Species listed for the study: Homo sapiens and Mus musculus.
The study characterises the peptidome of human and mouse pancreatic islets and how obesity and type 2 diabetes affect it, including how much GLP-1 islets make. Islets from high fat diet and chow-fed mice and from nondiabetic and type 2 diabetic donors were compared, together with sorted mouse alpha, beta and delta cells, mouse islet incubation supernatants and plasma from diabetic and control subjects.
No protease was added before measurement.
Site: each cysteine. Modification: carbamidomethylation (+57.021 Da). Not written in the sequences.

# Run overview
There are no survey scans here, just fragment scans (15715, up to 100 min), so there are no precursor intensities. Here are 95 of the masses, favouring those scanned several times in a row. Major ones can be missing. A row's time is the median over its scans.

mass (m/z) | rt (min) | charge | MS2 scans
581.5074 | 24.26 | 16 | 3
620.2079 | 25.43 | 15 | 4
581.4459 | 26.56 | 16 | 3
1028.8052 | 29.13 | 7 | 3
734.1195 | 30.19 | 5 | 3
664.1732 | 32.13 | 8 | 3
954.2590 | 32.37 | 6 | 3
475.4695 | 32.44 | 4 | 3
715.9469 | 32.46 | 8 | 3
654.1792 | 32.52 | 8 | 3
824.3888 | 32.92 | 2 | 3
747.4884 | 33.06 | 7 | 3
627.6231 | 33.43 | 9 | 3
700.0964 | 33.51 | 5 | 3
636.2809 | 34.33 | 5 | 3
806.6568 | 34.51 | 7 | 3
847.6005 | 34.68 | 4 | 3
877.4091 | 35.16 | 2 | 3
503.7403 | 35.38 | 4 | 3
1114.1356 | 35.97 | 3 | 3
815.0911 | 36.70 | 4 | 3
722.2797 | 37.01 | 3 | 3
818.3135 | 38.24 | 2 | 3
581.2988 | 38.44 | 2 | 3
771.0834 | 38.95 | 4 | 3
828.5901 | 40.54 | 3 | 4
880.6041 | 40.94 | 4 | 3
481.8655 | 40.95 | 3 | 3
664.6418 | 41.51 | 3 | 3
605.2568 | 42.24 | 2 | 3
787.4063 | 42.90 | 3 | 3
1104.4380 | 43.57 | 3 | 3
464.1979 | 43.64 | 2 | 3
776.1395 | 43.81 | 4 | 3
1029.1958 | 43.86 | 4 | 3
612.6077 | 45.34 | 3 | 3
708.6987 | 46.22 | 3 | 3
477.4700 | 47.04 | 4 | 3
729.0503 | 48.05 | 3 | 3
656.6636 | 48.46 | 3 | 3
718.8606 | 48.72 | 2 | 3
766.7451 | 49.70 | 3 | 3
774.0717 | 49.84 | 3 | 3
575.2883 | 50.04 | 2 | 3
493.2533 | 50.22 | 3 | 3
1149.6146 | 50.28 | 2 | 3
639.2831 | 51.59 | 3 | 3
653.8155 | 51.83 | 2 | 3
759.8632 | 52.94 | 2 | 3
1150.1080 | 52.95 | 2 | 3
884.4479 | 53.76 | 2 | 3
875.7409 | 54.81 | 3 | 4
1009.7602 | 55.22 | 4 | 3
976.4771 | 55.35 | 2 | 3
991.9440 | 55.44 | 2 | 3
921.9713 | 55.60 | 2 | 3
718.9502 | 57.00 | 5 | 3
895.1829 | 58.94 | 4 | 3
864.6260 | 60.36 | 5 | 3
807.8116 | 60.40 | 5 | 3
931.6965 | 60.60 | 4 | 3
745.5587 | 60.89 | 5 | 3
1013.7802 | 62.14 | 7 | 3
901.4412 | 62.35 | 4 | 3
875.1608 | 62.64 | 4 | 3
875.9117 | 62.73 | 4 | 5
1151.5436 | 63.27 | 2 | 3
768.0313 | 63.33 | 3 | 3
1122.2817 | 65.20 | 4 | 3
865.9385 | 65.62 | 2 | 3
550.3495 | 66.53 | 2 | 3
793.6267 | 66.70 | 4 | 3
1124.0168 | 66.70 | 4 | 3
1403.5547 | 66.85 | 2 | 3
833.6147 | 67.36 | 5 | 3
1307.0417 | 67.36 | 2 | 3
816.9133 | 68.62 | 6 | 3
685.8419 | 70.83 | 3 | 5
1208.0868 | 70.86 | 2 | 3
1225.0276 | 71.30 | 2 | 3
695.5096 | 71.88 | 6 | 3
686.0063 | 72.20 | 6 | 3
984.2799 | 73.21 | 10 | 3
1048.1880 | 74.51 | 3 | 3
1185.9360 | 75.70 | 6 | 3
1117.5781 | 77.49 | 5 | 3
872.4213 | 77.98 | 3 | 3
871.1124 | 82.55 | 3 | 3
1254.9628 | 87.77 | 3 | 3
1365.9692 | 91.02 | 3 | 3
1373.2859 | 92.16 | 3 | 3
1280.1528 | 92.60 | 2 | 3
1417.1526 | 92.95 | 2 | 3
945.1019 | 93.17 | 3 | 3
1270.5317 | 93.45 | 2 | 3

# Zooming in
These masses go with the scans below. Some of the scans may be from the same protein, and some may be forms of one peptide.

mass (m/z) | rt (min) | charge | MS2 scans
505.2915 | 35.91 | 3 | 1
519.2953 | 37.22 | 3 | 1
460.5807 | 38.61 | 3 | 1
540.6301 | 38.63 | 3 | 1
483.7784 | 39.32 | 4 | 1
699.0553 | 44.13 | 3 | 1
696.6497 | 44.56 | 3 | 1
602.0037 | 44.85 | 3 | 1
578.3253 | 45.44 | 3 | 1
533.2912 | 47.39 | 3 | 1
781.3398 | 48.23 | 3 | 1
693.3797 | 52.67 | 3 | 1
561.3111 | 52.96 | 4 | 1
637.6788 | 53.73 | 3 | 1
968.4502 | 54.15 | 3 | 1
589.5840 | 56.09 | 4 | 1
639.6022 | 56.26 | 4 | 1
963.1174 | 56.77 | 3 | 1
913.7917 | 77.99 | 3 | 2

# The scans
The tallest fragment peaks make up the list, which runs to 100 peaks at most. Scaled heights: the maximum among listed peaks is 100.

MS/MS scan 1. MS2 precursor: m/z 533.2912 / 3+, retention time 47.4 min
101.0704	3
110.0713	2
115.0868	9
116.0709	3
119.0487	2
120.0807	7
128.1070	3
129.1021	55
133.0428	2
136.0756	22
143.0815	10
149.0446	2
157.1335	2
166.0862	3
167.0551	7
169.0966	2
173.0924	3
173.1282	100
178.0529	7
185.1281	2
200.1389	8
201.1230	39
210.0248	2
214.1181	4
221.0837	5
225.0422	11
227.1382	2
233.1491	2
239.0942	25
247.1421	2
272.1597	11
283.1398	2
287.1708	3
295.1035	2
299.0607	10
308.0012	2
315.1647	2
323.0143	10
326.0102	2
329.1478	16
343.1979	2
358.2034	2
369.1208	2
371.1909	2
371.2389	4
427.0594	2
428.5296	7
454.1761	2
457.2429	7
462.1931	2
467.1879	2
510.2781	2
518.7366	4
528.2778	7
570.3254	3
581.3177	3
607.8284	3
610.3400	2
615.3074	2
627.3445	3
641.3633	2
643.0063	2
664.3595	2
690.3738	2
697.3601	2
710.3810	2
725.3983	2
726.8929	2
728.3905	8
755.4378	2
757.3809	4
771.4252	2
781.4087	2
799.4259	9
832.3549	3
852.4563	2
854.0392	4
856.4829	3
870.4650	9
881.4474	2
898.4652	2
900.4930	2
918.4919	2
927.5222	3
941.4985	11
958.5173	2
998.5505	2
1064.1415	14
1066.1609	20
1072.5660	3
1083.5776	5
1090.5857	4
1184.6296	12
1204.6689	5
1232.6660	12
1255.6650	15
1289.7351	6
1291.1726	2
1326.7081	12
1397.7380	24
First choice: SLAAATGKQELAKYF 0.99
Protein: Somatostatin (Sst, P60041, Mus musculus)
Fragment ions:
| m/z | ion |
|---|---|
| 101.0704 | immonium Q |
| 115.0868 | internal AA-CO |
| 120.0807 | immonium F |
| 136.0756 | immonium Y |
| 143.0815 | internal AA |
| 157.1335 | internal LA-CO |
| 166.0862 | y1 |
| 173.0924 | internal AT |
| 173.1282 | a2 |
| 185.1281 | internal LA |
| 200.1389 | internal AK |
| 201.1230 | b2 |
| 214.1181 | internal AAA |
| 272.1597 | b3 |
| 287.1708 | internal TGK |
| 315.1647 | internal AAAT |
| 329.1478 | y2 |
| 343.1979 | b4 |
| 371.1909 | internal QEL |
| 457.2429 | y3 |
| 528.2778 | y4 |
| 641.3633 | y5 |
| 690.3738 | y13-H2O++ |
| 799.4259 | precursor++ |
| 898.4652 | y7 |
| 1083.5776 | y9 |
| 1184.6296 | y10 |
| 1255.6650 | y11 |
| 1326.7081 | y12 |
| 1397.7380 | y13 |

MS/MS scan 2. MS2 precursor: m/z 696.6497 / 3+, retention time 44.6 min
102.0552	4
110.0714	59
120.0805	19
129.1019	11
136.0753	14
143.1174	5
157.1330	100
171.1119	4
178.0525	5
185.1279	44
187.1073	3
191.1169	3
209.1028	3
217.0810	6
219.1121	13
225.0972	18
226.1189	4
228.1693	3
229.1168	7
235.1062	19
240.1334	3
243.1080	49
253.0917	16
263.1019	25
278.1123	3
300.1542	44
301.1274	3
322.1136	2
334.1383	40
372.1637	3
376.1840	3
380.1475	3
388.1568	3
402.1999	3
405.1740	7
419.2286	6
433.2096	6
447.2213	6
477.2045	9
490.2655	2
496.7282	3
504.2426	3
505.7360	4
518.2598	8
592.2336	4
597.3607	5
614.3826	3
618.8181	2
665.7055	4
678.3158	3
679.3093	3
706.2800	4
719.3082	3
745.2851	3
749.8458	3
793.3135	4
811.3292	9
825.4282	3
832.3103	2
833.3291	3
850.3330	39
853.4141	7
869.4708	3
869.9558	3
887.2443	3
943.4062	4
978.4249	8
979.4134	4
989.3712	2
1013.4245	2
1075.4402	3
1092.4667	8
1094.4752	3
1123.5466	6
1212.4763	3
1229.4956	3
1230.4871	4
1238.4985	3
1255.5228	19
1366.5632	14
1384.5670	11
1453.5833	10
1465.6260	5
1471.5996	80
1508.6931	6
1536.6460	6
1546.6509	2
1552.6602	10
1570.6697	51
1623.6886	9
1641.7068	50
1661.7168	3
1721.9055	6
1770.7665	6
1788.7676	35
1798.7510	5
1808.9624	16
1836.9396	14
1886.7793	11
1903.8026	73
First choice: ALDFAVSEYNKGSNDAYHS 0.99
Protein: Cystatin-C (Cst3, P21460, Mus musculus)
Fragment ions:
| m/z | ion |
|---|---|
| 102.0552 | immonium E |
| 110.0714 | immonium H |
| 120.0805 | immonium F |
| 136.0753 | immonium Y |
| 143.1174 | internal AV-CO |
| 157.1330 | a2 |
| 171.1119 | internal AV |
| 185.1279 | b2 |
| 187.1073 | internal VS |
| 191.1169 | internal FA-CO |
| 217.0810 | internal SE |
| 219.1121 | internal FA |
| 225.0972 | y2-H2O |
| 229.1168 | internal LD |
| 235.1062 | internal AY |
| 243.1080 | y2 |
| 263.1019 | internal DF |
| 278.1123 | internal YN |
| 300.1542 | b3 |
| 301.1274 | internal YH |
| 334.1383 | internal DFA |
| 372.1637 | internal AYH |
| 376.1840 | internal LDF |
| 388.1568 | y3-H2O |
| 419.2286 | a4 |
| 433.2096 | internal DFAV |
| 447.2213 | b4 |
| 477.2045 | y4 |
| 490.2655 | a5 |
| 518.2598 | b5 |
| 592.2336 | y5 |
| 706.2800 | y6 |
| 793.3135 | y7 |
| 832.3103 | y8-H2O |
| 850.3330 | y8 |
| 943.4062 | y17-H2O++ |
| 978.4249 | y9 |
| 1075.4402 | y10-NH3 |
| 1092.4667 | y10 |
| 1238.4985 | y11-NH3 |
| 1255.5228 | y11 |
| 1366.5632 | y12-H2O |
| 1384.5670 | y12 |
| 1453.5833 | y13-H2O |
| 1471.5996 | y13 |
| 1552.6602 | y14-H2O |
| 1570.6697 | y14 |
| 1623.6886 | y15-H2O |
| 1641.7068 | y15 |
| 1770.7665 | y16-H2O |
| 1788.7676 | y16 |
| 1886.7793 | y17-NH3 |
| 1903.8026 | y17 |

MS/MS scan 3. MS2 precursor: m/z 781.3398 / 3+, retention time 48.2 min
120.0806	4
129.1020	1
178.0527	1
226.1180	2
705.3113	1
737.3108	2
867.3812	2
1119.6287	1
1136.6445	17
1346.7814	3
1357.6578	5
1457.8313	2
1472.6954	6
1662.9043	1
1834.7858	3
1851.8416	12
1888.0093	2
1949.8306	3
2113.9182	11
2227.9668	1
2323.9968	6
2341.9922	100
First choice: [+42.0106]-ADFDTYDDRAYSSFGGGRGSR 0.60
Protein: Eukaryotic translation initiation factor 4H (Eif4h, Q9WUK2, Mus musculus), if the peptide is right
Fragment ions:
| m/z | ion |
|---|---|
| 120.0806 | immonium F |
| 705.3113 | y19+++ |
| 867.3812 | y16-NH3++ |
| 1357.6578 | y13 |
| 1472.6954 | y14 |
| 1834.7858 | y17-NH3 |
| 1851.8416 | y17 |
| 1949.8306 | y18-NH3 |
| 2113.9182 | y19 |
| 2341.9922 | precursor |

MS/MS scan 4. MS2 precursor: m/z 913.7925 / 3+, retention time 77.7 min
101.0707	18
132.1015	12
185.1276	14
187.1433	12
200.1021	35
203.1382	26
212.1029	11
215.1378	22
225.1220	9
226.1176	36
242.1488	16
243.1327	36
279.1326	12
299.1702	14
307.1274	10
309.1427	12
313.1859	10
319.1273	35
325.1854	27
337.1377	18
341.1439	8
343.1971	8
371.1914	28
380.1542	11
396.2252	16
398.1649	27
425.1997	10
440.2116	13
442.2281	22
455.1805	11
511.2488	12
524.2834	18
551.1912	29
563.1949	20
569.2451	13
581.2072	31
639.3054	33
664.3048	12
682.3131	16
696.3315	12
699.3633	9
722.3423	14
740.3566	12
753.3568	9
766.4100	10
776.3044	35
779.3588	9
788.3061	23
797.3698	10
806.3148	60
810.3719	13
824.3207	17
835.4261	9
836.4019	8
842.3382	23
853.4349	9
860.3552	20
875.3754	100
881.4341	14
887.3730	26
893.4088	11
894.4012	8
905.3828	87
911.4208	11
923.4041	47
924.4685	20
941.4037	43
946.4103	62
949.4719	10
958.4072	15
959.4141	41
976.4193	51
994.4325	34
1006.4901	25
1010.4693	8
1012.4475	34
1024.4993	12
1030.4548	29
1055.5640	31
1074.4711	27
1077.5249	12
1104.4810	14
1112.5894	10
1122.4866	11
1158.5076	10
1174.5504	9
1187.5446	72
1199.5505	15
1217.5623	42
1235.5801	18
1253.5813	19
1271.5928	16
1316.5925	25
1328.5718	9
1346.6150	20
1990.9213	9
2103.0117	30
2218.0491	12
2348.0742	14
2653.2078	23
First choice: no reliable match

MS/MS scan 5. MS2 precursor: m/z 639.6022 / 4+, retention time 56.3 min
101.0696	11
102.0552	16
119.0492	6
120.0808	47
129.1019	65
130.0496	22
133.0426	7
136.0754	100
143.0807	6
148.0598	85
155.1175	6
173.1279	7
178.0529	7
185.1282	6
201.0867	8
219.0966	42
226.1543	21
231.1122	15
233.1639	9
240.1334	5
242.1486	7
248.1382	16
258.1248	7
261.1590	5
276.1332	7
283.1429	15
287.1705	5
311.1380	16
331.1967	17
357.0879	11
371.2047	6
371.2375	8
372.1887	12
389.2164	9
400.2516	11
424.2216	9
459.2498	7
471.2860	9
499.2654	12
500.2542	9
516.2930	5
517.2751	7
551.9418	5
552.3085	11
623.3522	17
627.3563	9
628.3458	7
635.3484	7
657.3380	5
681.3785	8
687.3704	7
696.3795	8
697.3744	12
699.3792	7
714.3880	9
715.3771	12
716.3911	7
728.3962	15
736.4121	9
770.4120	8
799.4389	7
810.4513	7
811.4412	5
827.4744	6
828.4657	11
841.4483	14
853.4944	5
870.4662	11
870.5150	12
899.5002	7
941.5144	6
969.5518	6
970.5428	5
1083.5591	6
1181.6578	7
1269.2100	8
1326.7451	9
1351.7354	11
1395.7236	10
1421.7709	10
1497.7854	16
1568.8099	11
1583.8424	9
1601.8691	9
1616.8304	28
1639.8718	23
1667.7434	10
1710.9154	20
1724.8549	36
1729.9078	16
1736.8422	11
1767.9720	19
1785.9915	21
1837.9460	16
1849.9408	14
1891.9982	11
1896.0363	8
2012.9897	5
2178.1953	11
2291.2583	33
First choice: QFLQKSLAAATGKQELAKYFLAE 0.99
Protein: Somatostatin (Sst, P60041, Mus musculus)
Fragment ions:
| m/z | ion |
|---|---|
| 101.0696 | a1 |
| 102.0552 | immonium E |
| 120.0808 | immonium F |
| 130.0496 | y1-H2O |
| 136.0754 | immonium Y |
| 143.0807 | internal AA |
| 148.0598 | y1 |
| 185.1282 | internal LA |
| 201.0867 | y2-H2O |
| 219.0966 | y2 |
| 233.1639 | internal FL-CO |
| 242.1486 | internal LQ |
| 248.1382 | a2 |
| 258.1248 | b2-H2O |
| 261.1590 | internal FL |
| 276.1332 | b2 |
| 283.1429 | internal YF-CO |
| 287.1705 | internal TGK |
| 311.1380 | internal YF |
| 371.2047 | b3-H2O |
| 372.1887 | b3-NH3 |
| 389.2164 | b3 |
| 400.2516 | internal KSLA |
| 424.2216 | internal YFL |
| 499.2654 | b4-H2O |
| 500.2542 | b4-NH3 |
| 517.2751 | b4 |
| 627.3563 | b5-H2O |
| 628.3458 | b5-NH3 |
| 635.3484 | precursor-NH3++++ |
| 714.3880 | b6-H2O |
| 715.3771 | b6-NH3 |
| 728.3962 | b14-NH3++ |
| 770.4120 | y6 |
| 811.4412 | y15-H2O++ |
| 827.4744 | b7-H2O |
| 828.4657 | b7-NH3 |
| 841.4483 | y7 |
| 899.5002 | b8-NH3 |
| 969.5518 | b9-H2O |
| 970.5428 | b9-NH3 |
| 1083.5591 | y9 |
| 1326.7451 | b13-H2O |
| 1497.7854 | y13 |
| 1568.8099 | y14 |
| 1583.8424 | b15-H2O |
| 1601.8691 | b15 |
| 1639.8718 | y15 |
| 1710.9154 | y16 |
| 1767.9720 | b17-H2O |
| 1785.9915 | b17 |
| 1896.0363 | b18-H2O |

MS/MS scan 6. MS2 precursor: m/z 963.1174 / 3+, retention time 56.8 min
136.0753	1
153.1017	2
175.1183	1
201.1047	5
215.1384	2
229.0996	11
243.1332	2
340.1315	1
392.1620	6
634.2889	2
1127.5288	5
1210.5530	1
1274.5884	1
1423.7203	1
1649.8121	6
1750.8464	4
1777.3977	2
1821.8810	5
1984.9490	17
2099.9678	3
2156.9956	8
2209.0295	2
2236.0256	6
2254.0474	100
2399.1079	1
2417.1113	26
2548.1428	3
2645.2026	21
First choice: LEPMYPGDYATPEQMAQYETQLRR 0.99
Protein: Pancreatic polypeptide prohormone (Ppy, P10601, Mus musculus)
Fragment ions:
| m/z | ion |
|---|---|
| 136.0753 | immonium Y |
| 175.1183 | y1 |
| 201.1047 | internal PM-CO |
| 215.1384 | a2 |
| 229.0996 | internal PM |
| 243.1332 | b2 |
| 392.1620 | internal PMY |
| 634.2889 | b5 |
| 1127.5288 | y19++ |
| 1274.5884 | y21++ |
| 1649.8121 | y13 |
| 1750.8464 | y14 |
| 1821.8810 | y15 |
| 1984.9490 | y16 |
| 2099.9678 | y17 |
| 2156.9956 | y18 |
| 2236.0256 | y19-H2O |
| 2254.0474 | y19 |
| 2399.1079 | y20-H2O |
| 2417.1113 | y20 |
| 2548.1428 | y21 |
| 2645.2026 | y22 |

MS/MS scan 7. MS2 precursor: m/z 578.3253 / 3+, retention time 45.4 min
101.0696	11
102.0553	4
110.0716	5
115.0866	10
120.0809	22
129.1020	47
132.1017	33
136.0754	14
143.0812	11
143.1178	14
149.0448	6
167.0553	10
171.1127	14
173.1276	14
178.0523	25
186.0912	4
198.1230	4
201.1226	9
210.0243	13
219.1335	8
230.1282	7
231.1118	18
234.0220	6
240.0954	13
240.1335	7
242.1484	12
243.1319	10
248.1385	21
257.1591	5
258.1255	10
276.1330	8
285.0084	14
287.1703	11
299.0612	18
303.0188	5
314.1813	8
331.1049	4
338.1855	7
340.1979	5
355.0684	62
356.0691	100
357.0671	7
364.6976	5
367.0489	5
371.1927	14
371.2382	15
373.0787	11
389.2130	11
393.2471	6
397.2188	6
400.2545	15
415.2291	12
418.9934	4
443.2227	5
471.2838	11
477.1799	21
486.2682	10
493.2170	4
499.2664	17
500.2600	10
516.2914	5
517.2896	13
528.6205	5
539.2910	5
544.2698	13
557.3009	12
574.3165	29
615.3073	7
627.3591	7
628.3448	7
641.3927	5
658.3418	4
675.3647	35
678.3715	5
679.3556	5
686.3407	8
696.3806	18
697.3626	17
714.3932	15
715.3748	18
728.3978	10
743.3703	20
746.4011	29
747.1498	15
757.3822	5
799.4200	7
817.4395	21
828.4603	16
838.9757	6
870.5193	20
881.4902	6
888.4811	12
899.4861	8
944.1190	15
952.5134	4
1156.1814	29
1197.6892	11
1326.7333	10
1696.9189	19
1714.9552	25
Relative to scan 5, the neutral mass is about 822.43 Da lighter. The peaks in common include that scan's b2 and b3. Moved by the same mass: scan 5's y13 to 675.3647 (y6 here), y14 to 746.4011 (y7 here), y15 to 817.4395 (y8 here), y16 to 888.4811 (y9 here).
First choice: QFLQKSLAAATGKQEL 0.99
Protein: Somatostatin (Sst, P60041, Mus musculus)
Fragment ions:
| m/z | ion |
|---|---|
| 101.0696 | a1 |
| 102.0553 | immonium E |
| 120.0809 | immonium F |
| 132.1017 | y1 |
| 243.1319 | y2-H2O |
| 248.1385 | a2 |
| 258.1255 | b2-H2O |
| 276.1330 | b2 |
| 287.1703 | internal TGK |
| 314.1813 | b5-H2O++ |
| 338.1855 | y6++ |
| 364.6976 | y7-H2O++ |
| 371.1927 | y3-H2O |
| 389.2130 | b3 |
| 400.2545 | internal KSLA |
| 415.2291 | internal TGKQ |
| 443.2227 | internal GKQE |
| 499.2664 | b4-H2O |
| 574.3165 | y5 |
| 627.3591 | b5-H2O |
| 628.3448 | b5-NH3 |
| 658.3418 | y6-NH3 |
| 675.3647 | y6 |
| 714.3932 | b6-H2O |
| 715.3748 | b6-NH3 |
| 728.3978 | y7-H2O |
| 746.4011 | y7 |
| 799.4200 | y8-H2O |
| 817.4395 | y8 |
| 828.4603 | b7-NH3 |
| 888.4811 | y9 |
| 899.4861 | b8-NH3 |

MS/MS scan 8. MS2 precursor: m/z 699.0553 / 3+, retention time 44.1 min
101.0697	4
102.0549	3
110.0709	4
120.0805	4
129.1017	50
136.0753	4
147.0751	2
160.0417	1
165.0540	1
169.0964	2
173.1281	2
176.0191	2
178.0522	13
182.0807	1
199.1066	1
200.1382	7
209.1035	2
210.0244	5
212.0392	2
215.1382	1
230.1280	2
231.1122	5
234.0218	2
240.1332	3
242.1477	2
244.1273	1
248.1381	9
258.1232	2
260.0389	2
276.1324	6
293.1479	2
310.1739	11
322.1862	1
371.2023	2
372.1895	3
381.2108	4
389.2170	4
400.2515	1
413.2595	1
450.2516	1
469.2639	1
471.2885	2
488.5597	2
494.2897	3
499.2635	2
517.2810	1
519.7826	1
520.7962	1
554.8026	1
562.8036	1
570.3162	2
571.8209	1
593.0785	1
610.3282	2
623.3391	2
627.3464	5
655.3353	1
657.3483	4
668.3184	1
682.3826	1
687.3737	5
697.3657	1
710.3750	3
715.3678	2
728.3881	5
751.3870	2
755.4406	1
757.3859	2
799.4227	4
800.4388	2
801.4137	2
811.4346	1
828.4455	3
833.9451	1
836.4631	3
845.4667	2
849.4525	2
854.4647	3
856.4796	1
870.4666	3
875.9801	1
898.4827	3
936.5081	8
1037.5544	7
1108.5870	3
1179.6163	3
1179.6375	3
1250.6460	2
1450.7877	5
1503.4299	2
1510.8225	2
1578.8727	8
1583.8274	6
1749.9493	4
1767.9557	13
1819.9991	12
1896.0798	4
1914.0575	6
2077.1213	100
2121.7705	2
Compared with scan 7, the neutral mass is about 362.19 Da heavier. Recurring here: scan 7's b2 and b3. Shifted by that mass: that scan's y1 to 494.2897 (y4 here), y5 to 936.5081 (y8 here), y6 to 1037.5544 (y9 here), y7 to 1108.5870 (y10 here), y8 to 1179.6375 (y11 here).
First choice: QFLQKSLAAATGKQELAKY 0.99
Protein: Somatostatin (Sst, P60041, Mus musculus)
Fragment ions:
| m/z | ion |
|---|---|
| 101.0697 | a1 |
| 102.0549 | immonium E |
| 120.0805 | immonium F |
| 136.0753 | immonium Y |
| 147.0751 | y2-NH3++ |
| 182.0807 | y1 |
| 244.1273 | internal AAT |
| 248.1381 | a2 |
| 258.1232 | b2-H2O |
| 276.1324 | b2 |
| 293.1479 | y2-NH3 |
| 310.1739 | y2 |
| 371.2023 | b3-H2O |
| 372.1895 | b3-NH3 |
| 381.2108 | y3 |
| 389.2170 | b3 |
| 400.2515 | internal KSLA |
| 450.2516 | b8-NH3++ |
| 494.2897 | y4 |
| 499.2635 | b4-H2O |
| 517.2810 | b4 |
| 520.7962 | b10-H2O++ |
| 554.8026 | y10++ |
| 571.8209 | b11-NH3++ |
| 623.3391 | y5 |
| 627.3464 | b5-H2O |
| 682.3826 | y13++ |
| 715.3678 | b6-NH3 |
| 728.3881 | b14-NH3++ |
| 751.3870 | y6 |
| 828.4455 | b7-NH3 |
| 845.4667 | y16-NH3++ |
| 849.4525 | b16-NH3++ |
| 936.5081 | y8 |
| 1037.5544 | y9 |
| 1108.5870 | y10 |
| 1179.6375 | y11 |
| 1250.6460 | y12 |
| 1450.7877 | y14 |
| 1578.8727 | y15 |
| 1583.8274 | b15-H2O |
| 1767.9557 | b17-H2O |
| 1819.9991 | y17 |
| 1896.0798 | b18-H2O |
| 1914.0575 | b18 |

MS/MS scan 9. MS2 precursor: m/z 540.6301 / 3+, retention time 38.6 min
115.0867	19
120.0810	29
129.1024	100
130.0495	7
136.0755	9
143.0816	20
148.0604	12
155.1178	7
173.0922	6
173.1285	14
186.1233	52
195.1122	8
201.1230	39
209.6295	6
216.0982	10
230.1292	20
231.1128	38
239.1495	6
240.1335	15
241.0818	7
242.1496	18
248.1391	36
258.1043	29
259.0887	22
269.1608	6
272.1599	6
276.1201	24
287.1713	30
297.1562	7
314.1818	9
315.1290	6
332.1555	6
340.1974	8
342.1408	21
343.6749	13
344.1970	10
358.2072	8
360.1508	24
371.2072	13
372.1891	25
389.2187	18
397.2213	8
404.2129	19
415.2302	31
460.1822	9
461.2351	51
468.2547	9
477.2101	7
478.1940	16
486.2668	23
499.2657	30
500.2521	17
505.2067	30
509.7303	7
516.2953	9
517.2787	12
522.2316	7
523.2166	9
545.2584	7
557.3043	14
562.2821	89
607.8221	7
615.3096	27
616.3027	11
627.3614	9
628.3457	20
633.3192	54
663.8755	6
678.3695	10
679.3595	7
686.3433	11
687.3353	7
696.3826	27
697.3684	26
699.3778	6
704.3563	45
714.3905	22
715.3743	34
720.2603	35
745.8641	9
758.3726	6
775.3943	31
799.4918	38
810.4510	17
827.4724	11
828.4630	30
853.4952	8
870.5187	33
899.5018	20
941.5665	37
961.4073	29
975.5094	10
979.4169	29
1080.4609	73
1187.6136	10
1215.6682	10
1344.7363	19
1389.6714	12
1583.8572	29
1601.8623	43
Against scan 7, this peptide measures about 113.09 Da lighter. The peaks in common include scan 7's b3. Shifted by that mass: that scan's y5 to 461.2351 (y4 here), y6 to 562.2821 (y5 here), y7 to 633.3192 (y6 here), y8 to 704.3563 (y7 here), y9 to 775.3943 (y8 here).
First choice: QFLQKSLAAATGKQE 0.99
Protein: Somatostatin (Sst, P60041, Mus musculus)
Fragment ions:
| m/z | ion |
|---|---|
| 115.0867 | internal AA-CO |
| 120.0810 | immonium F |
| 130.0495 | y1-H2O |
| 143.0816 | internal AA |
| 148.0604 | y1 |
| 173.0922 | internal AT |
| 173.1285 | internal SL-CO |
| 186.1233 | internal GK |
| 201.1230 | internal SL |
| 242.1496 | internal LQ |
| 248.1391 | a2 |
| 259.0887 | y2-NH3 |
| 269.1608 | internal TGK-H2O |
| 272.1599 | internal SLA |
| 276.1201 | y2 |
| 287.1713 | internal TGK |
| 314.1818 | b5-H2O++ |
| 343.6749 | y7-H2O++ |
| 358.2072 | internal ATGK |
| 371.2072 | b3-H2O |
| 372.1891 | b3-NH3 |
| 389.2187 | b3 |
| 404.2129 | y3 |
| 415.2302 | internal TGKQ |
| 461.2351 | y4 |
| 499.2657 | b4-H2O |
| 500.2521 | b4-NH3 |
| 517.2787 | b4 |
| 545.2584 | y5-NH3 |
| 562.2821 | y5 |
| 607.8221 | y12-NH3++ |
| 615.3096 | y6-H2O |
| 627.3614 | b5-H2O |
| 628.3457 | b5-NH3 |
| 633.3192 | y6 |
| 663.8755 | b13-H2O++ |
| 686.3433 | y7-H2O |
| 687.3353 | y7-NH3 |
| 704.3563 | y7 |
| 714.3905 | b6-H2O |
| 715.3743 | b6-NH3 |
| 758.3726 | y8-NH3 |
| 775.3943 | y8 |
| 827.4724 | b7-H2O |
| 828.4630 | b7-NH3 |
| 899.5018 | b8-NH3 |
| 975.5094 | y10 |
| 1344.7363 | y13 |

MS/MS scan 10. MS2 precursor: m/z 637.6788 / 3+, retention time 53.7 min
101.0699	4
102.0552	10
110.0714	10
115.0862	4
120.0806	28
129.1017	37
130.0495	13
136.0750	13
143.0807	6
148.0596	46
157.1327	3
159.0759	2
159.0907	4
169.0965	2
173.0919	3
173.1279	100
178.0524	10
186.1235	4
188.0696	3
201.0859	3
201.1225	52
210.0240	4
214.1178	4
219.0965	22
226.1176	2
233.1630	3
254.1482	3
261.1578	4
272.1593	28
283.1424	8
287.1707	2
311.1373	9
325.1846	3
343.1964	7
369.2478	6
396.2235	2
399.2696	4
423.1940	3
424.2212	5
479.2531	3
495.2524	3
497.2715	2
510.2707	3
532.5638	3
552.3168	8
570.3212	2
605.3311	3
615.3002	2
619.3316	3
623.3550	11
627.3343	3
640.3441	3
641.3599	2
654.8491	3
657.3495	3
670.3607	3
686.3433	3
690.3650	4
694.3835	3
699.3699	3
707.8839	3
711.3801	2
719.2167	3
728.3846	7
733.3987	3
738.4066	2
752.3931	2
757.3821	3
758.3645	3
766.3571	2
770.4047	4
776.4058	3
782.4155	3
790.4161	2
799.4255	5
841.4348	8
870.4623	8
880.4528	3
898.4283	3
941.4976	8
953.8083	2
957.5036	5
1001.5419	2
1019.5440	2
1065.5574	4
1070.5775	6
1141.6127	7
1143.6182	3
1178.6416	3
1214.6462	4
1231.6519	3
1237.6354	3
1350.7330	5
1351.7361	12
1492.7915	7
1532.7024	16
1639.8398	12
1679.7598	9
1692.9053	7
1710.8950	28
Compared with scan 1, this peptide measures about 313.16 Da heavier. The peaks in common include that scan's b2, b3 and b4. Moved by the same mass: scan 1's y1 to 479.2531 (y4 here), y3 to 770.4047 (y6 here), y4 to 841.4348 (y7 here), y12 to 1639.8398 (y15 here), y13 to 1710.8950 (y16 here).
First choice: SLAAATGKQELAKYFLAE 0.99
Protein: Somatostatin (Sst, P60041, Mus musculus)
Fragment ions:
| m/z | ion |
|---|---|
| 101.0699 | immonium Q |
| 102.0552 | immonium E |
| 115.0862 | internal AA-CO |
| 120.0806 | immonium F |
| 130.0495 | y1-H2O |
| 136.0750 | immonium Y |
| 143.0807 | internal AA |
| 148.0596 | y1 |
| 159.0759 | internal TG |
| 173.0919 | internal AT |
| 173.1279 | a2 |
| 186.1235 | internal GK |
| 201.0859 | y2-H2O |
| 201.1225 | b2 |
| 214.1178 | internal AAA |
| 219.0965 | y2 |
| 233.1630 | internal FL-CO |
| 254.1482 | b3-H2O |
| 261.1578 | internal FL |
| 272.1593 | b3 |
| 283.1424 | internal YF-CO |
| 287.1707 | internal TGK |
| 311.1373 | internal YF |
| 325.1846 | b4-H2O |
| 343.1964 | b4 |
| 396.2235 | b5-H2O |
| 424.2212 | internal YFL |
| 479.2531 | y4 |
| 497.2715 | b6-H2O |
| 510.2707 | internal AKYF |
| 552.3168 | internal KYFL |
| 670.3607 | y11++ |
| 690.3650 | y12-NH3++ |
| 707.8839 | b14-H2O++ |
| 752.3931 | y6-H2O |
| 770.4047 | y6 |
| 776.4058 | y14-NH3++ |
| 790.4161 | b15++ |
| 841.4348 | y7 |
| 957.5036 | b10 |
| 1065.5574 | y9-H2O |
| 1070.5775 | b11 |
| 1141.6127 | b12 |
| 1639.8398 | y15 |
| 1692.9053 | b16 |
| 1710.8950 | y16 |

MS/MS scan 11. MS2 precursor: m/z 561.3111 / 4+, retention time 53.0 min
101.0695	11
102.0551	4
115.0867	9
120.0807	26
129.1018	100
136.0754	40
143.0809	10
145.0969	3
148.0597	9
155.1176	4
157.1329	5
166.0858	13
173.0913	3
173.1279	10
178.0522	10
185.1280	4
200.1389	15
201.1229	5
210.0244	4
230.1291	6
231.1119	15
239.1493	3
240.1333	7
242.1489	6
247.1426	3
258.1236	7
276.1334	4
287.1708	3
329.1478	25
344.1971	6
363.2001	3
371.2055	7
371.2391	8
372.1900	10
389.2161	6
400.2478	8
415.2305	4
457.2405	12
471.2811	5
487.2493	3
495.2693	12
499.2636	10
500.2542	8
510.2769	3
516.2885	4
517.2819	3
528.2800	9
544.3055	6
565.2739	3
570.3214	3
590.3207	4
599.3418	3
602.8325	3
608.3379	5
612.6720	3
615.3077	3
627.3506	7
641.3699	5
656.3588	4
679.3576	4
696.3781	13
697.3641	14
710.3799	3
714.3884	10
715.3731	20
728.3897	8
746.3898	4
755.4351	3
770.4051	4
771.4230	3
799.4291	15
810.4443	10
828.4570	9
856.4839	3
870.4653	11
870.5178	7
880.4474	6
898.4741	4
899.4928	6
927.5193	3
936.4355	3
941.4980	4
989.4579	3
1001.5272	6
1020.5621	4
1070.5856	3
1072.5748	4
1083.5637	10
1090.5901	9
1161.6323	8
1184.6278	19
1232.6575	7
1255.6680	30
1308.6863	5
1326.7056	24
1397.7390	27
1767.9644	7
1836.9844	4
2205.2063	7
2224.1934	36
Relative to scan 8, the neutral mass is about 147.07 Da heavier. Shared peaks include scan 8's b2, b3 and b4. Moved by the same mass: scan 8's y1 to 329.1478 (y2 here), y2 to 457.2405 (y3 here), y3 to 528.2800 (y4 here), y4 to 641.3699 (y5 here), y5 to 770.4051 (y6 here).
First choice: QFLQKSLAAATGKQELAKYF 0.99
Protein: Somatostatin (Sst, P60041, Mus musculus)
Fragment ions:
| m/z | ion |
|---|---|
| 101.0695 | a1 |
| 102.0551 | immonium E |
| 115.0867 | internal AA-CO |
| 120.0807 | immonium F |
| 136.0754 | immonium Y |
| 143.0809 | internal AA |
| 145.0969 | internal AT-CO |
| 157.1329 | internal LA-CO |
| 166.0858 | y1 |
| 173.0913 | internal AT |
| 173.1279 | internal SL-CO |
| 185.1280 | internal LA |
| 200.1389 | internal AK |
| 201.1229 | internal SL |
| 242.1489 | internal LQ |
| 258.1236 | b2-H2O |
| 276.1334 | b2 |
| 287.1708 | internal TGK |
| 329.1478 | y2 |
| 363.2001 | internal AKY |
| 371.2055 | b3-H2O |
| 372.1900 | b3-NH3 |
| 389.2161 | b3 |
| 415.2305 | internal TGKQ |
| 457.2405 | y3 |
| 499.2636 | b4-H2O |
| 500.2542 | b4-NH3 |
| 517.2819 | b4 |
| 528.2800 | y4 |
| 627.3506 | b5-H2O |
| 641.3699 | y5 |
| 656.3588 | y18+++ |
| 714.3884 | b6-H2O |
| 715.3731 | b6-NH3 |
| 728.3897 | b14-NH3++ |
| 770.4051 | y6 |
| 799.4291 | y15++ |
| 828.4570 | b7-NH3 |
| 880.4474 | y7-H2O |
| 898.4741 | y7 |
| 899.4928 | b8-NH3 |
| 927.5193 | y17++ |
| 1083.5637 | y9 |
| 1184.6278 | y10 |
| 1255.6680 | y11 |
| 1308.6863 | y12-H2O |
| 1326.7056 | y12 |
| 1397.7390 | y13 |
| 1767.9644 | b17-H2O |
| 1836.9844 | y17-NH3 |

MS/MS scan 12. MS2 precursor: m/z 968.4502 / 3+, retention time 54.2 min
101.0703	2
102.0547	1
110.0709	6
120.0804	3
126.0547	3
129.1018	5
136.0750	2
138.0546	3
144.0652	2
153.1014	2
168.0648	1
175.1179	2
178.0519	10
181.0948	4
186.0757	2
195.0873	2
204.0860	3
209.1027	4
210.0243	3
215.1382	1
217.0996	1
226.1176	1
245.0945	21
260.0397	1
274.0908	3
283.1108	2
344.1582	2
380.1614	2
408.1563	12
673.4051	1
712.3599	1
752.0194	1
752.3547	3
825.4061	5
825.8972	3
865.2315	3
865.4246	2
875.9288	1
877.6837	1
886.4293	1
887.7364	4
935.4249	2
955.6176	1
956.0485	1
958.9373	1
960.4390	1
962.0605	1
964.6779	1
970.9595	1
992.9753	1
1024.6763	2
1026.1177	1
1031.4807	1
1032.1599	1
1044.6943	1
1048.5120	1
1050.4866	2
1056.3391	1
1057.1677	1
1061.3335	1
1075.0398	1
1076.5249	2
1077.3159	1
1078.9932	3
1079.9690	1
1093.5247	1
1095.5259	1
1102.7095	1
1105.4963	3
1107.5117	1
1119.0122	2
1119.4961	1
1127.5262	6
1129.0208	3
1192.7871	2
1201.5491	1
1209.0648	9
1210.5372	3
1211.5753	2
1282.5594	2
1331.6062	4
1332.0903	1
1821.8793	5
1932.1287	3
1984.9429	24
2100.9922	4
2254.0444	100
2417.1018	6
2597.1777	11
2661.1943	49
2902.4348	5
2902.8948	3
Against scan 6, the neutral mass is about 16.00 Da heavier. The peaks in common include scan 6's y1, y15, y16, y19, y19++ and y20. Shifted by that mass: that scan's y22 to 2661.1943.
First choice: LEPM[+15.9949]YPGDYATPEQMAQYETQLRR 0.98
Protein: Pancreatic polypeptide prohormone (Ppy, P10601, Mus musculus)
Fragment ions:
| m/z | ion |
|---|---|
| 101.0703 | immonium Q |
| 102.0547 | immonium E |
| 136.0750 | immonium Y |
| 175.1179 | y1 |
| 215.1382 | a2 |
| 217.0996 | internal PM[+15.9949]-CO |
| 245.0945 | internal PM[+15.9949] |
| 408.1563 | internal PM[+15.9949]Y |
| 673.4051 | y5 |
| 712.3599 | y11++ |
| 825.4061 | y13++ |
| 875.9288 | y14++ |
| 887.7364 | y22+++ |
| 992.9753 | y16++ |
| 1050.4866 | y17++ |
| 1078.9932 | y18++ |
| 1119.0122 | y19-NH3++ |
| 1127.5262 | y19++ |
| 1209.0648 | y20++ |
| 1821.8793 | y15 |
| 1984.9429 | y16 |
| 2254.0444 | y19 |
| 2417.1018 | y20 |
| 2597.1777 | y22-CH4SO |
| 2661.1943 | y22 |

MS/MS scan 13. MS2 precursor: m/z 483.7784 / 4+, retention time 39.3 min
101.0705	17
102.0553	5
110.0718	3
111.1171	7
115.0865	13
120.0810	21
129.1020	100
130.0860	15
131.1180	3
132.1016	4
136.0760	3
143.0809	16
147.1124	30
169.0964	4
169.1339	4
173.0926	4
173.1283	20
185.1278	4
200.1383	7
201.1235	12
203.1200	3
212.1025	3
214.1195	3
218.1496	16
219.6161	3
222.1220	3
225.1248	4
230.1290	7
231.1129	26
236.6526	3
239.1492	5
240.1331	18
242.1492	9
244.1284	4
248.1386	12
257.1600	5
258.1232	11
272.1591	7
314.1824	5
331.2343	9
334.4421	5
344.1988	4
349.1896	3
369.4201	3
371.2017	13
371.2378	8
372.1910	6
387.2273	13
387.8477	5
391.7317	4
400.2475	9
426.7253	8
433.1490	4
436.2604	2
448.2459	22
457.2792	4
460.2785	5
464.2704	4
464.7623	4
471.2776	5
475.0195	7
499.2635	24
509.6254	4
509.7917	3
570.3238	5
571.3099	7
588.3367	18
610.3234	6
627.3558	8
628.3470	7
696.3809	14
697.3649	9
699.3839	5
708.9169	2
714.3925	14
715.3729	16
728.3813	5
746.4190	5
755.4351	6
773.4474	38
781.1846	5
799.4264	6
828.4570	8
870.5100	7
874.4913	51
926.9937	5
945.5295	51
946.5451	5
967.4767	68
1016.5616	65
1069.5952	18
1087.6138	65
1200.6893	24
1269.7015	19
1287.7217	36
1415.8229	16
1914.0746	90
Relative to scan 8, this peptide measures about 163.06 Da lighter. Moved by the same mass: scan 8's y2 to 147.1124 (y1 here), y3 to 218.1496 (y2 here), y4 to 331.2343 (y3 here), y5 to 460.2785 (y4 here), y6 to 588.3367 (y5 here).
First choice: QFLQKSLAAATGKQELAK 0.99
Protein: Somatostatin (Sst, P60041, Mus musculus)
Fragment ions:
| m/z | ion |
|---|---|
| 101.0705 | a1 |
| 102.0553 | immonium E |
| 115.0865 | internal AA-CO |
| 120.0810 | immonium F |
| 129.1020 | y1-H2O |
| 130.0860 | y1-NH3 |
| 143.0809 | internal AA |
| 147.1124 | y1 |
| 173.0926 | internal AT |
| 185.1278 | internal LA |
| 200.1383 | y2-H2O |
| 201.1235 | y2-NH3 |
| 214.1195 | internal AAA |
| 218.1496 | y2 |
| 242.1492 | internal LQ |
| 244.1284 | internal AAT |
| 248.1386 | a2 |
| 257.1600 | internal QK |
| 258.1232 | b2-H2O |
| 272.1591 | internal SLA |
| 314.1824 | b5-H2O++ |
| 331.2343 | y3 |
| 371.2017 | b3-H2O |
| 372.1910 | b3-NH3 |
| 387.2273 | y7++ |
| 460.2785 | y4 |
| 464.2704 | y9-H2O++ |
| 464.7623 | y9-NH3++ |
| 499.2635 | b4-H2O |
| 570.3238 | y5-H2O |
| 571.3099 | y5-NH3 |
| 588.3367 | y5 |
| 627.3558 | b5-H2O |
| 628.3470 | b5-NH3 |
| 714.3925 | b6-H2O |
| 715.3729 | b6-NH3 |
| 755.4351 | y7-H2O |
| 773.4474 | y7 |
| 828.4570 | b7-NH3 |
| 874.4913 | y8 |
| 945.5295 | y9 |
| 1016.5616 | y10 |
| 1069.5952 | y11-H2O |
| 1087.6138 | y11 |
| 1200.6893 | y12 |
| 1269.7015 | y13-H2O |
| 1287.7217 | y13 |
| 1415.8229 | y14 |

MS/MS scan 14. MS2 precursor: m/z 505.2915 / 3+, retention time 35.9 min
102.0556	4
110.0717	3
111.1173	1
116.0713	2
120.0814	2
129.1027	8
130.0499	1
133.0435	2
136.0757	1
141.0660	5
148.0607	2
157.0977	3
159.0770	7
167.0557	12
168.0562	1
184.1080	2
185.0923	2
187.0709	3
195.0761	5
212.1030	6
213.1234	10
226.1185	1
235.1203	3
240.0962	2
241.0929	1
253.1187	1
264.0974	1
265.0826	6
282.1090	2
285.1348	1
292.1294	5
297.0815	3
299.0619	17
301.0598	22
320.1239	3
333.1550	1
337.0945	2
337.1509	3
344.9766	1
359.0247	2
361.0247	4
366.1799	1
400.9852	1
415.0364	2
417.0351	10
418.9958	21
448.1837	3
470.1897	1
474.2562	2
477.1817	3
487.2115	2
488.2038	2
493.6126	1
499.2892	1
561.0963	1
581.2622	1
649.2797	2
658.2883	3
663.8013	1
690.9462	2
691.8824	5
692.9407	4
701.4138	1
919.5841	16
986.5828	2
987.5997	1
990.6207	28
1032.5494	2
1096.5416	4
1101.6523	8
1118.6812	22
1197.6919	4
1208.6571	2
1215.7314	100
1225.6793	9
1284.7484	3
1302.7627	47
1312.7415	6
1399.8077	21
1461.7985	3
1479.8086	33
First choice: NPSPQAPARRLLPP 0.99
Protein: ProSAAS (Pcsk1n, Q9QXV0, Mus musculus)
Fragment ions:
| m/z | ion |
|---|---|
| 116.0713 | y1 |
| 157.0977 | internal PS-CO |
| 184.1080 | a2 |
| 185.0923 | internal PS |
| 195.0761 | b2-NH3 |
| 212.1030 | b2 |
| 213.1234 | y2 |
| 226.1185 | internal PQ |
| 282.1090 | b3-NH3 |
| 499.2892 | precursor-H2O+++ |
| 919.5841 | y8 |
| 990.6207 | y9 |
| 1101.6523 | y10-NH3 |
| 1118.6812 | y10 |
| 1215.7314 | y11 |
| 1284.7484 | y12-H2O |
| 1302.7627 | y12 |
| 1399.8077 | y13 |

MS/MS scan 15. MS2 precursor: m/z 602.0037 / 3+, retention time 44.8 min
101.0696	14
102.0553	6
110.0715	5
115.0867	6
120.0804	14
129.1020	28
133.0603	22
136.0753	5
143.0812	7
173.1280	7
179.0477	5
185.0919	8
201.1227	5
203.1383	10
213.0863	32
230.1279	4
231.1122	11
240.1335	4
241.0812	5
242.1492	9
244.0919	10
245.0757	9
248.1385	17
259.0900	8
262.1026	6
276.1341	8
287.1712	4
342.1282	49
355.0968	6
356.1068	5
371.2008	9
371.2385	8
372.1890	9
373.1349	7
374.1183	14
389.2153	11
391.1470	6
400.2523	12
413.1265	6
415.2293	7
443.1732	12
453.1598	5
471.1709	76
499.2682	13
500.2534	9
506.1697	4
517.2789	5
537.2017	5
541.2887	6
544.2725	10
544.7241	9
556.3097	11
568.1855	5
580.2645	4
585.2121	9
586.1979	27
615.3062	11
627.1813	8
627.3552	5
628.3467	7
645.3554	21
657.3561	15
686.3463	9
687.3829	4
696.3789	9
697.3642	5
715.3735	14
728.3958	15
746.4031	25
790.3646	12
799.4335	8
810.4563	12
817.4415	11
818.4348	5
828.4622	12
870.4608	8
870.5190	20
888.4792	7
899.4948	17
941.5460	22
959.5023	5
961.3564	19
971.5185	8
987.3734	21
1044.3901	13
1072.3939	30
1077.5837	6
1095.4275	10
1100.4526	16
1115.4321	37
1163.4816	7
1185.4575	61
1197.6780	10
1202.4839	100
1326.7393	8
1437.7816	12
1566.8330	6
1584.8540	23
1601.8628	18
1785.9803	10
Compared with scan 7, the neutral mass is about 71.04 Da heavier. The peaks in common include scan 7's b2 and b3. Shifted by that mass: scan 7's y1 to 203.1383 (y2 here), y5 to 645.3554 (y6 here), y6 to 746.4031 (y7 here), y7 to 817.4415 (y8 here), y8 to 888.4792 (y9 here).
First choice: QFLQKSLAAATGKQELA 0.99
Protein: Somatostatin (Sst, P60041, Mus musculus)
Fragment ions:
| m/z | ion |
|---|---|
| 101.0696 | a1 |
| 102.0553 | immonium E |
| 120.0804 | immonium F |
| 203.1383 | y2 |
| 248.1385 | a2 |
| 276.1341 | b2 |
| 287.1712 | internal TGK |
| 372.1890 | b3-NH3 |
| 389.2153 | b3 |
| 400.2523 | internal KSLA |
| 415.2293 | internal TGKQ |
| 499.2682 | b4-H2O |
| 500.2534 | b4-NH3 |
| 517.2789 | b4 |
| 627.3552 | b5-H2O |
| 628.3467 | b5-NH3 |
| 645.3554 | y6 |
| 715.3735 | b6-NH3 |
| 728.3958 | y7-H2O |
| 746.4031 | y7 |
| 799.4335 | y8-H2O |
| 817.4415 | y8 |
| 828.4622 | b7-NH3 |
| 870.4608 | y9-H2O |
| 888.4792 | y9 |
| 899.4948 | b8-NH3 |
| 1326.7393 | b13-H2O |
| 1584.8540 | b15-NH3 |
| 1601.8628 | b15 |

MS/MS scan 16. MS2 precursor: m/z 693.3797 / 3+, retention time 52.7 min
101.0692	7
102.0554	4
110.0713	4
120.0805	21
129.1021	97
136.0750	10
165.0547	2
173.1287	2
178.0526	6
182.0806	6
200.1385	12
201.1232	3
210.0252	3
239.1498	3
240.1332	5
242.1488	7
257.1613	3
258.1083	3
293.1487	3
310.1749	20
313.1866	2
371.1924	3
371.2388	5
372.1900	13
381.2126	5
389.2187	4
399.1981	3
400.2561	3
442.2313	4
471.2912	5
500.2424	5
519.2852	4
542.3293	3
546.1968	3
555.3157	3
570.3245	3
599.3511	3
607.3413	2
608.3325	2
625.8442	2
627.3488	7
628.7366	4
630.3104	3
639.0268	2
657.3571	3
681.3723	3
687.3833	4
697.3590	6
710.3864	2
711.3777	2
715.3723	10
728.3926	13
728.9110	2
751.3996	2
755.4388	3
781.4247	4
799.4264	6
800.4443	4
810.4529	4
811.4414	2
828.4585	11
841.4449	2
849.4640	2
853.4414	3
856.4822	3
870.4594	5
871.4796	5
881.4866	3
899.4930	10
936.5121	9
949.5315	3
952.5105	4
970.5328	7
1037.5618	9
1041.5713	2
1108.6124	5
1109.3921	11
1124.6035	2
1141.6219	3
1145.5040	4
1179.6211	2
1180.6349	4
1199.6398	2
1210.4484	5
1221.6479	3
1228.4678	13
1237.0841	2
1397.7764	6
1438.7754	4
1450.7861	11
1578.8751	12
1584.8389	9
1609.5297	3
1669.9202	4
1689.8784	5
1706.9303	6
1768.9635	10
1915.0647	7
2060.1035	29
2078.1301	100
Against scan 8, the neutral mass is about 17.03 Da lighter. Recurring here: scan 8's y2, y3, y6, y8, y9, y11, y14 and y15. Shifted by that mass: scan 8's b3 to 372.1900, b4 to 500.2424.
First choice: [-17.0265]-QFLQKSLAAATGKQELAKY 0.99
Protein: Somatostatin (Sst, P60041, Mus musculus)
Fragment ions:
| m/z | ion |
|---|---|
| 101.0692 | immonium Q |
| 102.0554 | immonium E |
| 120.0805 | immonium F |
| 136.0750 | immonium Y |
| 182.0806 | y1 |
| 293.1487 | y2-NH3 |
| 310.1749 | y2 |
| 371.1924 | internal QEL |
| 372.1900 | b3 |
| 381.2126 | y3 |
| 389.2187 | internal FLQ |
| 400.2561 | internal KSLA |
| 442.2313 | internal QELA |
| 500.2424 | b4 |
| 519.2852 | y9++ |
| 607.3413 | y17+++ |
| 625.8442 | y12++ |
| 687.3833 | precursor-H2O+++ |
| 697.3590 | b6-H2O |
| 715.3723 | b6 |
| 728.3926 | b14++ |
| 751.3996 | y6 |
| 781.4247 | y15-NH3++ |
| 810.4529 | b7-H2O |
| 811.4414 | b7-NH3 |
| 828.4585 | b7 |
| 849.4640 | b16++ |
| 881.4866 | b8-H2O |
| 899.4930 | b8 |
| 936.5121 | y8 |
| 952.5105 | b9-H2O |
| 970.5328 | b9 |
| 1037.5618 | y9 |
| 1041.5713 | b10 |
| 1108.6124 | y10 |
| 1124.6035 | b11-H2O |
| 1179.6211 | y11 |
| 1199.6398 | b12 |
| 1438.7754 | b14-NH3 |
| 1450.7861 | y14 |
| 1578.8751 | y15 |
| 1584.8389 | b15 |
| 1706.9303 | y16 |
| 1768.9635 | b17 |
| 2078.1301 | precursor |

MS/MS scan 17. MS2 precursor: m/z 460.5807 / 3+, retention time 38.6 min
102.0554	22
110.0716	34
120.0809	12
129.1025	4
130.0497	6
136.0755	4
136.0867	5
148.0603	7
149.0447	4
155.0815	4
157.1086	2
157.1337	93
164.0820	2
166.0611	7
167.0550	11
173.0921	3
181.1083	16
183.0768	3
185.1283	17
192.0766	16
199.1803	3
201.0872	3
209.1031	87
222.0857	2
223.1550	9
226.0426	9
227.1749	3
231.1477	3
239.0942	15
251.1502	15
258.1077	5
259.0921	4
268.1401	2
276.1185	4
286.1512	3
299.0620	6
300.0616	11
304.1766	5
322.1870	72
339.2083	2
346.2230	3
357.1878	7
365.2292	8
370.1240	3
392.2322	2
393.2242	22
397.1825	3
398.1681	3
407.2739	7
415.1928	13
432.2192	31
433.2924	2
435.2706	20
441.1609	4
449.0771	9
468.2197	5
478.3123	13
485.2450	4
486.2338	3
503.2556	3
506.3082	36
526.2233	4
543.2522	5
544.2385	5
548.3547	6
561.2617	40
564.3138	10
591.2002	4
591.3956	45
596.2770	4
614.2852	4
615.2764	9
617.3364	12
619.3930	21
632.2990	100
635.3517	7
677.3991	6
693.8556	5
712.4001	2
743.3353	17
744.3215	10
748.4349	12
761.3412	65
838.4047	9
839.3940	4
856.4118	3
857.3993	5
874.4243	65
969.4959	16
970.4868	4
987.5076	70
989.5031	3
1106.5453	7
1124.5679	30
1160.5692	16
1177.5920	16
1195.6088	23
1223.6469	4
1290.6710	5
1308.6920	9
First choice: ALAHLLEAERQE 0.99
Protein: ProSAAS (Pcsk1n, Q9QXV0, Mus musculus)
Fragment ions:
| m/z | ion |
|---|---|
| 102.0554 | immonium E |
| 110.0716 | immonium H |
| 130.0497 | y1-H2O |
| 148.0603 | y1 |
| 157.1337 | a2 |
| 173.0921 | internal EA-CO |
| 181.1083 | internal AH-CO |
| 183.0768 | internal EA-H2O |
| 185.1283 | b2 |
| 199.1803 | internal LL-CO |
| 201.0872 | internal EA |
| 209.1031 | internal AH |
| 223.1550 | internal HL-CO |
| 227.1749 | internal LL |
| 251.1502 | internal HL |
| 258.1077 | y2-H2O |
| 259.0921 | y2-NH3 |
| 268.1401 | internal ER-H2O |
| 276.1185 | y2 |
| 286.1512 | internal ER |
| 322.1870 | internal LAH |
| 357.1878 | internal AER |
| 365.2292 | a4 |
| 393.2242 | b4 |
| 415.1928 | y3-NH3 |
| 432.2192 | y3 |
| 435.2706 | internal LAHL |
| 478.3123 | a5 |
| 485.2450 | internal AERQ |
| 486.2338 | internal EAER |
| 506.3082 | b5 |
| 543.2522 | y4-H2O |
| 544.2385 | y4-NH3 |
| 561.2617 | y4 |
| 591.3956 | a6 |
| 614.2852 | y5-H2O |
| 615.2764 | y5-NH3 |
| 619.3930 | b6 |
| 632.2990 | y5 |
| 743.3353 | y6-H2O |
| 744.3215 | y6-NH3 |
| 748.4349 | b7 |
| 761.3412 | y6 |
| 856.4118 | y7-H2O |
| 857.3993 | y7-NH3 |
| 874.4243 | y7 |
| 969.4959 | y8-H2O |
| 970.4868 | y8-NH3 |
| 987.5076 | y8 |
| 1124.5679 | y9 |
| 1177.5920 | y10-H2O |
| 1195.6088 | y10 |
| 1290.6710 | y11-H2O |
| 1308.6920 | y11 |

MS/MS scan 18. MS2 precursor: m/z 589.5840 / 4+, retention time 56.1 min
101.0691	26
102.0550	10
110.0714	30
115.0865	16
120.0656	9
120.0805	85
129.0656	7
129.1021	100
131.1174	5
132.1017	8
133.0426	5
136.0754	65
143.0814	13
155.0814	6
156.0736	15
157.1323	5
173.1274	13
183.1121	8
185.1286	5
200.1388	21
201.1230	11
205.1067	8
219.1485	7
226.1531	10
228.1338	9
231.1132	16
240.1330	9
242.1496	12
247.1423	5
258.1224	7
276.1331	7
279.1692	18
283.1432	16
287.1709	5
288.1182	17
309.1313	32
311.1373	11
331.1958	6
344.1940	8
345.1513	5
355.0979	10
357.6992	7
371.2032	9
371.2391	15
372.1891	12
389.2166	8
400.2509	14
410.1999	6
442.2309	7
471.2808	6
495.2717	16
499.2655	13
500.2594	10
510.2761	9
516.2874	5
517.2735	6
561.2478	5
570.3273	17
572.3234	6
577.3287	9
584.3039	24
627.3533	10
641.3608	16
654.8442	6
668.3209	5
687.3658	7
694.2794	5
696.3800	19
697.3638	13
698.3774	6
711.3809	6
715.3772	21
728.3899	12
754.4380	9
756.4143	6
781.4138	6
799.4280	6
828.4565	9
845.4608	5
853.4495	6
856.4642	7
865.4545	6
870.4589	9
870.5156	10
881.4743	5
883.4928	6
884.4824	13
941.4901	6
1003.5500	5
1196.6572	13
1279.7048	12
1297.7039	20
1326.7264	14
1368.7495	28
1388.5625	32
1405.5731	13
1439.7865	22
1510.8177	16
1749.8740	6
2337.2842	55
Compared with scan 11, this peptide measures about 113.09 Da heavier. Recurring here: that scan's b2, b3 and b4. Shifted by that mass: scan 11's y1 to 279.1692 (y2 here), y2 to 442.2309 (y3 here), y3 to 570.3273 (y4 here), y4 to 641.3608 (y5 here), y6 to 883.4928 (y7 here).
First choice: QFLQKSLAAATGKQELAKYFL 0.99
Protein: Somatostatin (Sst, P60041, Mus musculus)
Fragment ions:
| m/z | ion |
|---|---|
| 101.0691 | a1 |
| 102.0550 | immonium E |
| 120.0805 | immonium F |
| 132.1017 | y1 |
| 136.0754 | immonium Y |
| 258.1224 | b2-H2O |
| 276.1331 | b2 |
| 279.1692 | y2 |
| 287.1709 | internal TGK |
| 344.1940 | internal QKS |
| 357.6992 | b6-H2O++ |
| 371.2032 | b3-H2O |
| 372.1891 | b3-NH3 |
| 389.2166 | b3 |
| 400.2509 | internal KSLA |
| 442.2309 | y3 |
| 499.2655 | b4-H2O |
| 517.2735 | b4 |
| 570.3273 | y4 |
| 572.3234 | b16+++ |
| 627.3533 | b5-H2O |
| 641.3608 | y5 |
| 711.3809 | y13-H2O++ |
| 715.3772 | b6-NH3 |
| 728.3899 | b14-NH3++ |
| 754.4380 | y6 |
| 828.4565 | b7-NH3 |
| 883.4928 | y7 |
| 884.4824 | b17-H2O++ |
| 1196.6572 | y10 |
| 1279.7048 | y11-H2O |
| 1297.7039 | y11 |
| 1326.7264 | b13-H2O |
| 1368.7495 | y12 |
| 1439.7865 | y13 |
| 1510.8177 | y14 |

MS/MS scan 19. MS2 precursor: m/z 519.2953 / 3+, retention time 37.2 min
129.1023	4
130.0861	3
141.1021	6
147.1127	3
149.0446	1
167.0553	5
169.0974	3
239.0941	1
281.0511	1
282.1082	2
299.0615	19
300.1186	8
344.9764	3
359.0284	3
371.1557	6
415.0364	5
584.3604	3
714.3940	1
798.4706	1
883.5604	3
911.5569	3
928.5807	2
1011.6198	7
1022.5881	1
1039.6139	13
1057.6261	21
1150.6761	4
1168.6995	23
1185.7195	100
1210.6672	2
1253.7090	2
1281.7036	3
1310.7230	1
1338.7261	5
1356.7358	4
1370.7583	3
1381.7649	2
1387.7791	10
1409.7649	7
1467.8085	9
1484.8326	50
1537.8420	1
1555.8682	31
First choice: APSDPRLRQFLQK 0.90
Protein: Somatostatin (Sst, P60041, Mus musculus)
Fragment ions:
| m/z | ion |
|---|---|
| 129.1023 | y1-H2O |
| 130.0861 | y1-NH3 |
| 141.1021 | a2 |
| 147.1127 | y1 |
| 169.0974 | b2 |
| 282.1082 | internal PSD-H2O |
| 300.1186 | internal PSD |
| 371.1557 | b4 |
| 798.4706 | internal PRLRQF |
| 1168.6995 | y9-NH3 |
| 1185.7195 | y9 |
| 1253.7090 | a11 |
| 1281.7036 | b11 |
| 1370.7583 | y11-NH3 |
| 1381.7649 | a12 |
| 1387.7791 | y11 |
| 1409.7649 | b12 |
| 1467.8085 | y12-NH3 |
| 1484.8326 | y12 |
| 1555.8682 | precursor |

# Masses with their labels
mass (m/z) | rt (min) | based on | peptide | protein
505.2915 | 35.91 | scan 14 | NPSPQAPARRLLPP | Pcsk1n
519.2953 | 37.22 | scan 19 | APSDPRLRQFLQK | Sst
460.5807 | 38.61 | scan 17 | ALAHLLEAERQE | Pcsk1n
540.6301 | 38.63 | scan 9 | QFLQKSLAAATGKQE | Sst
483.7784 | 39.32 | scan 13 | QFLQKSLAAATGKQELAK | Sst
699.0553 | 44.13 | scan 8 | QFLQKSLAAATGKQELAKY | Sst
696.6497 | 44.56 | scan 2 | ALDFAVSEYNKGSNDAYHS | Cst3
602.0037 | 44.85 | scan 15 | QFLQKSLAAATGKQELA | Sst
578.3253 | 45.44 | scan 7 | QFLQKSLAAATGKQEL | Sst
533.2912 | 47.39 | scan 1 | SLAAATGKQELAKYF | Sst
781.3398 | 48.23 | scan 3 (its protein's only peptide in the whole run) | [+42.0106]-ADFDTYDDRAYSSFGGGRGSR (uncertain) | Eif4h, if the peptide is right (rests on one peptide)
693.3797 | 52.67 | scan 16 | [-17.0265]-QFLQKSLAAATGKQELAKY | Sst
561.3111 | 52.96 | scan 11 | QFLQKSLAAATGKQELAKYF | Sst
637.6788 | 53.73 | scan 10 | SLAAATGKQELAKYFLAE | Sst
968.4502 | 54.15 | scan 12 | LEPM[+15.9949]YPGDYATPEQMAQYETQLRR | Ppy
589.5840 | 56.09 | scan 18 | QFLQKSLAAATGKQELAKYFL | Sst
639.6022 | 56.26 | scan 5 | QFLQKSLAAATGKQELAKYFLAE | Sst
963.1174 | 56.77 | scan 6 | LEPMYPGDYATPEQMAQYETQLRR | Ppy
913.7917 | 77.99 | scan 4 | unknown | -

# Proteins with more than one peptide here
- Scans 1, 5, 7, 8, 9, 10, 11, 13, 15, 16, 18 and 19: 11 peptides of Somatostatin (Sst, P60041, Mus musculus). These scans cover residues 25-55 of its 116 residues.
- Scans 14 and 17: 2 peptides of ProSAAS (Pcsk1n, Q9QXV0, Mus musculus). These scans cover residues 78-89 and 245-258 of its 258 residues.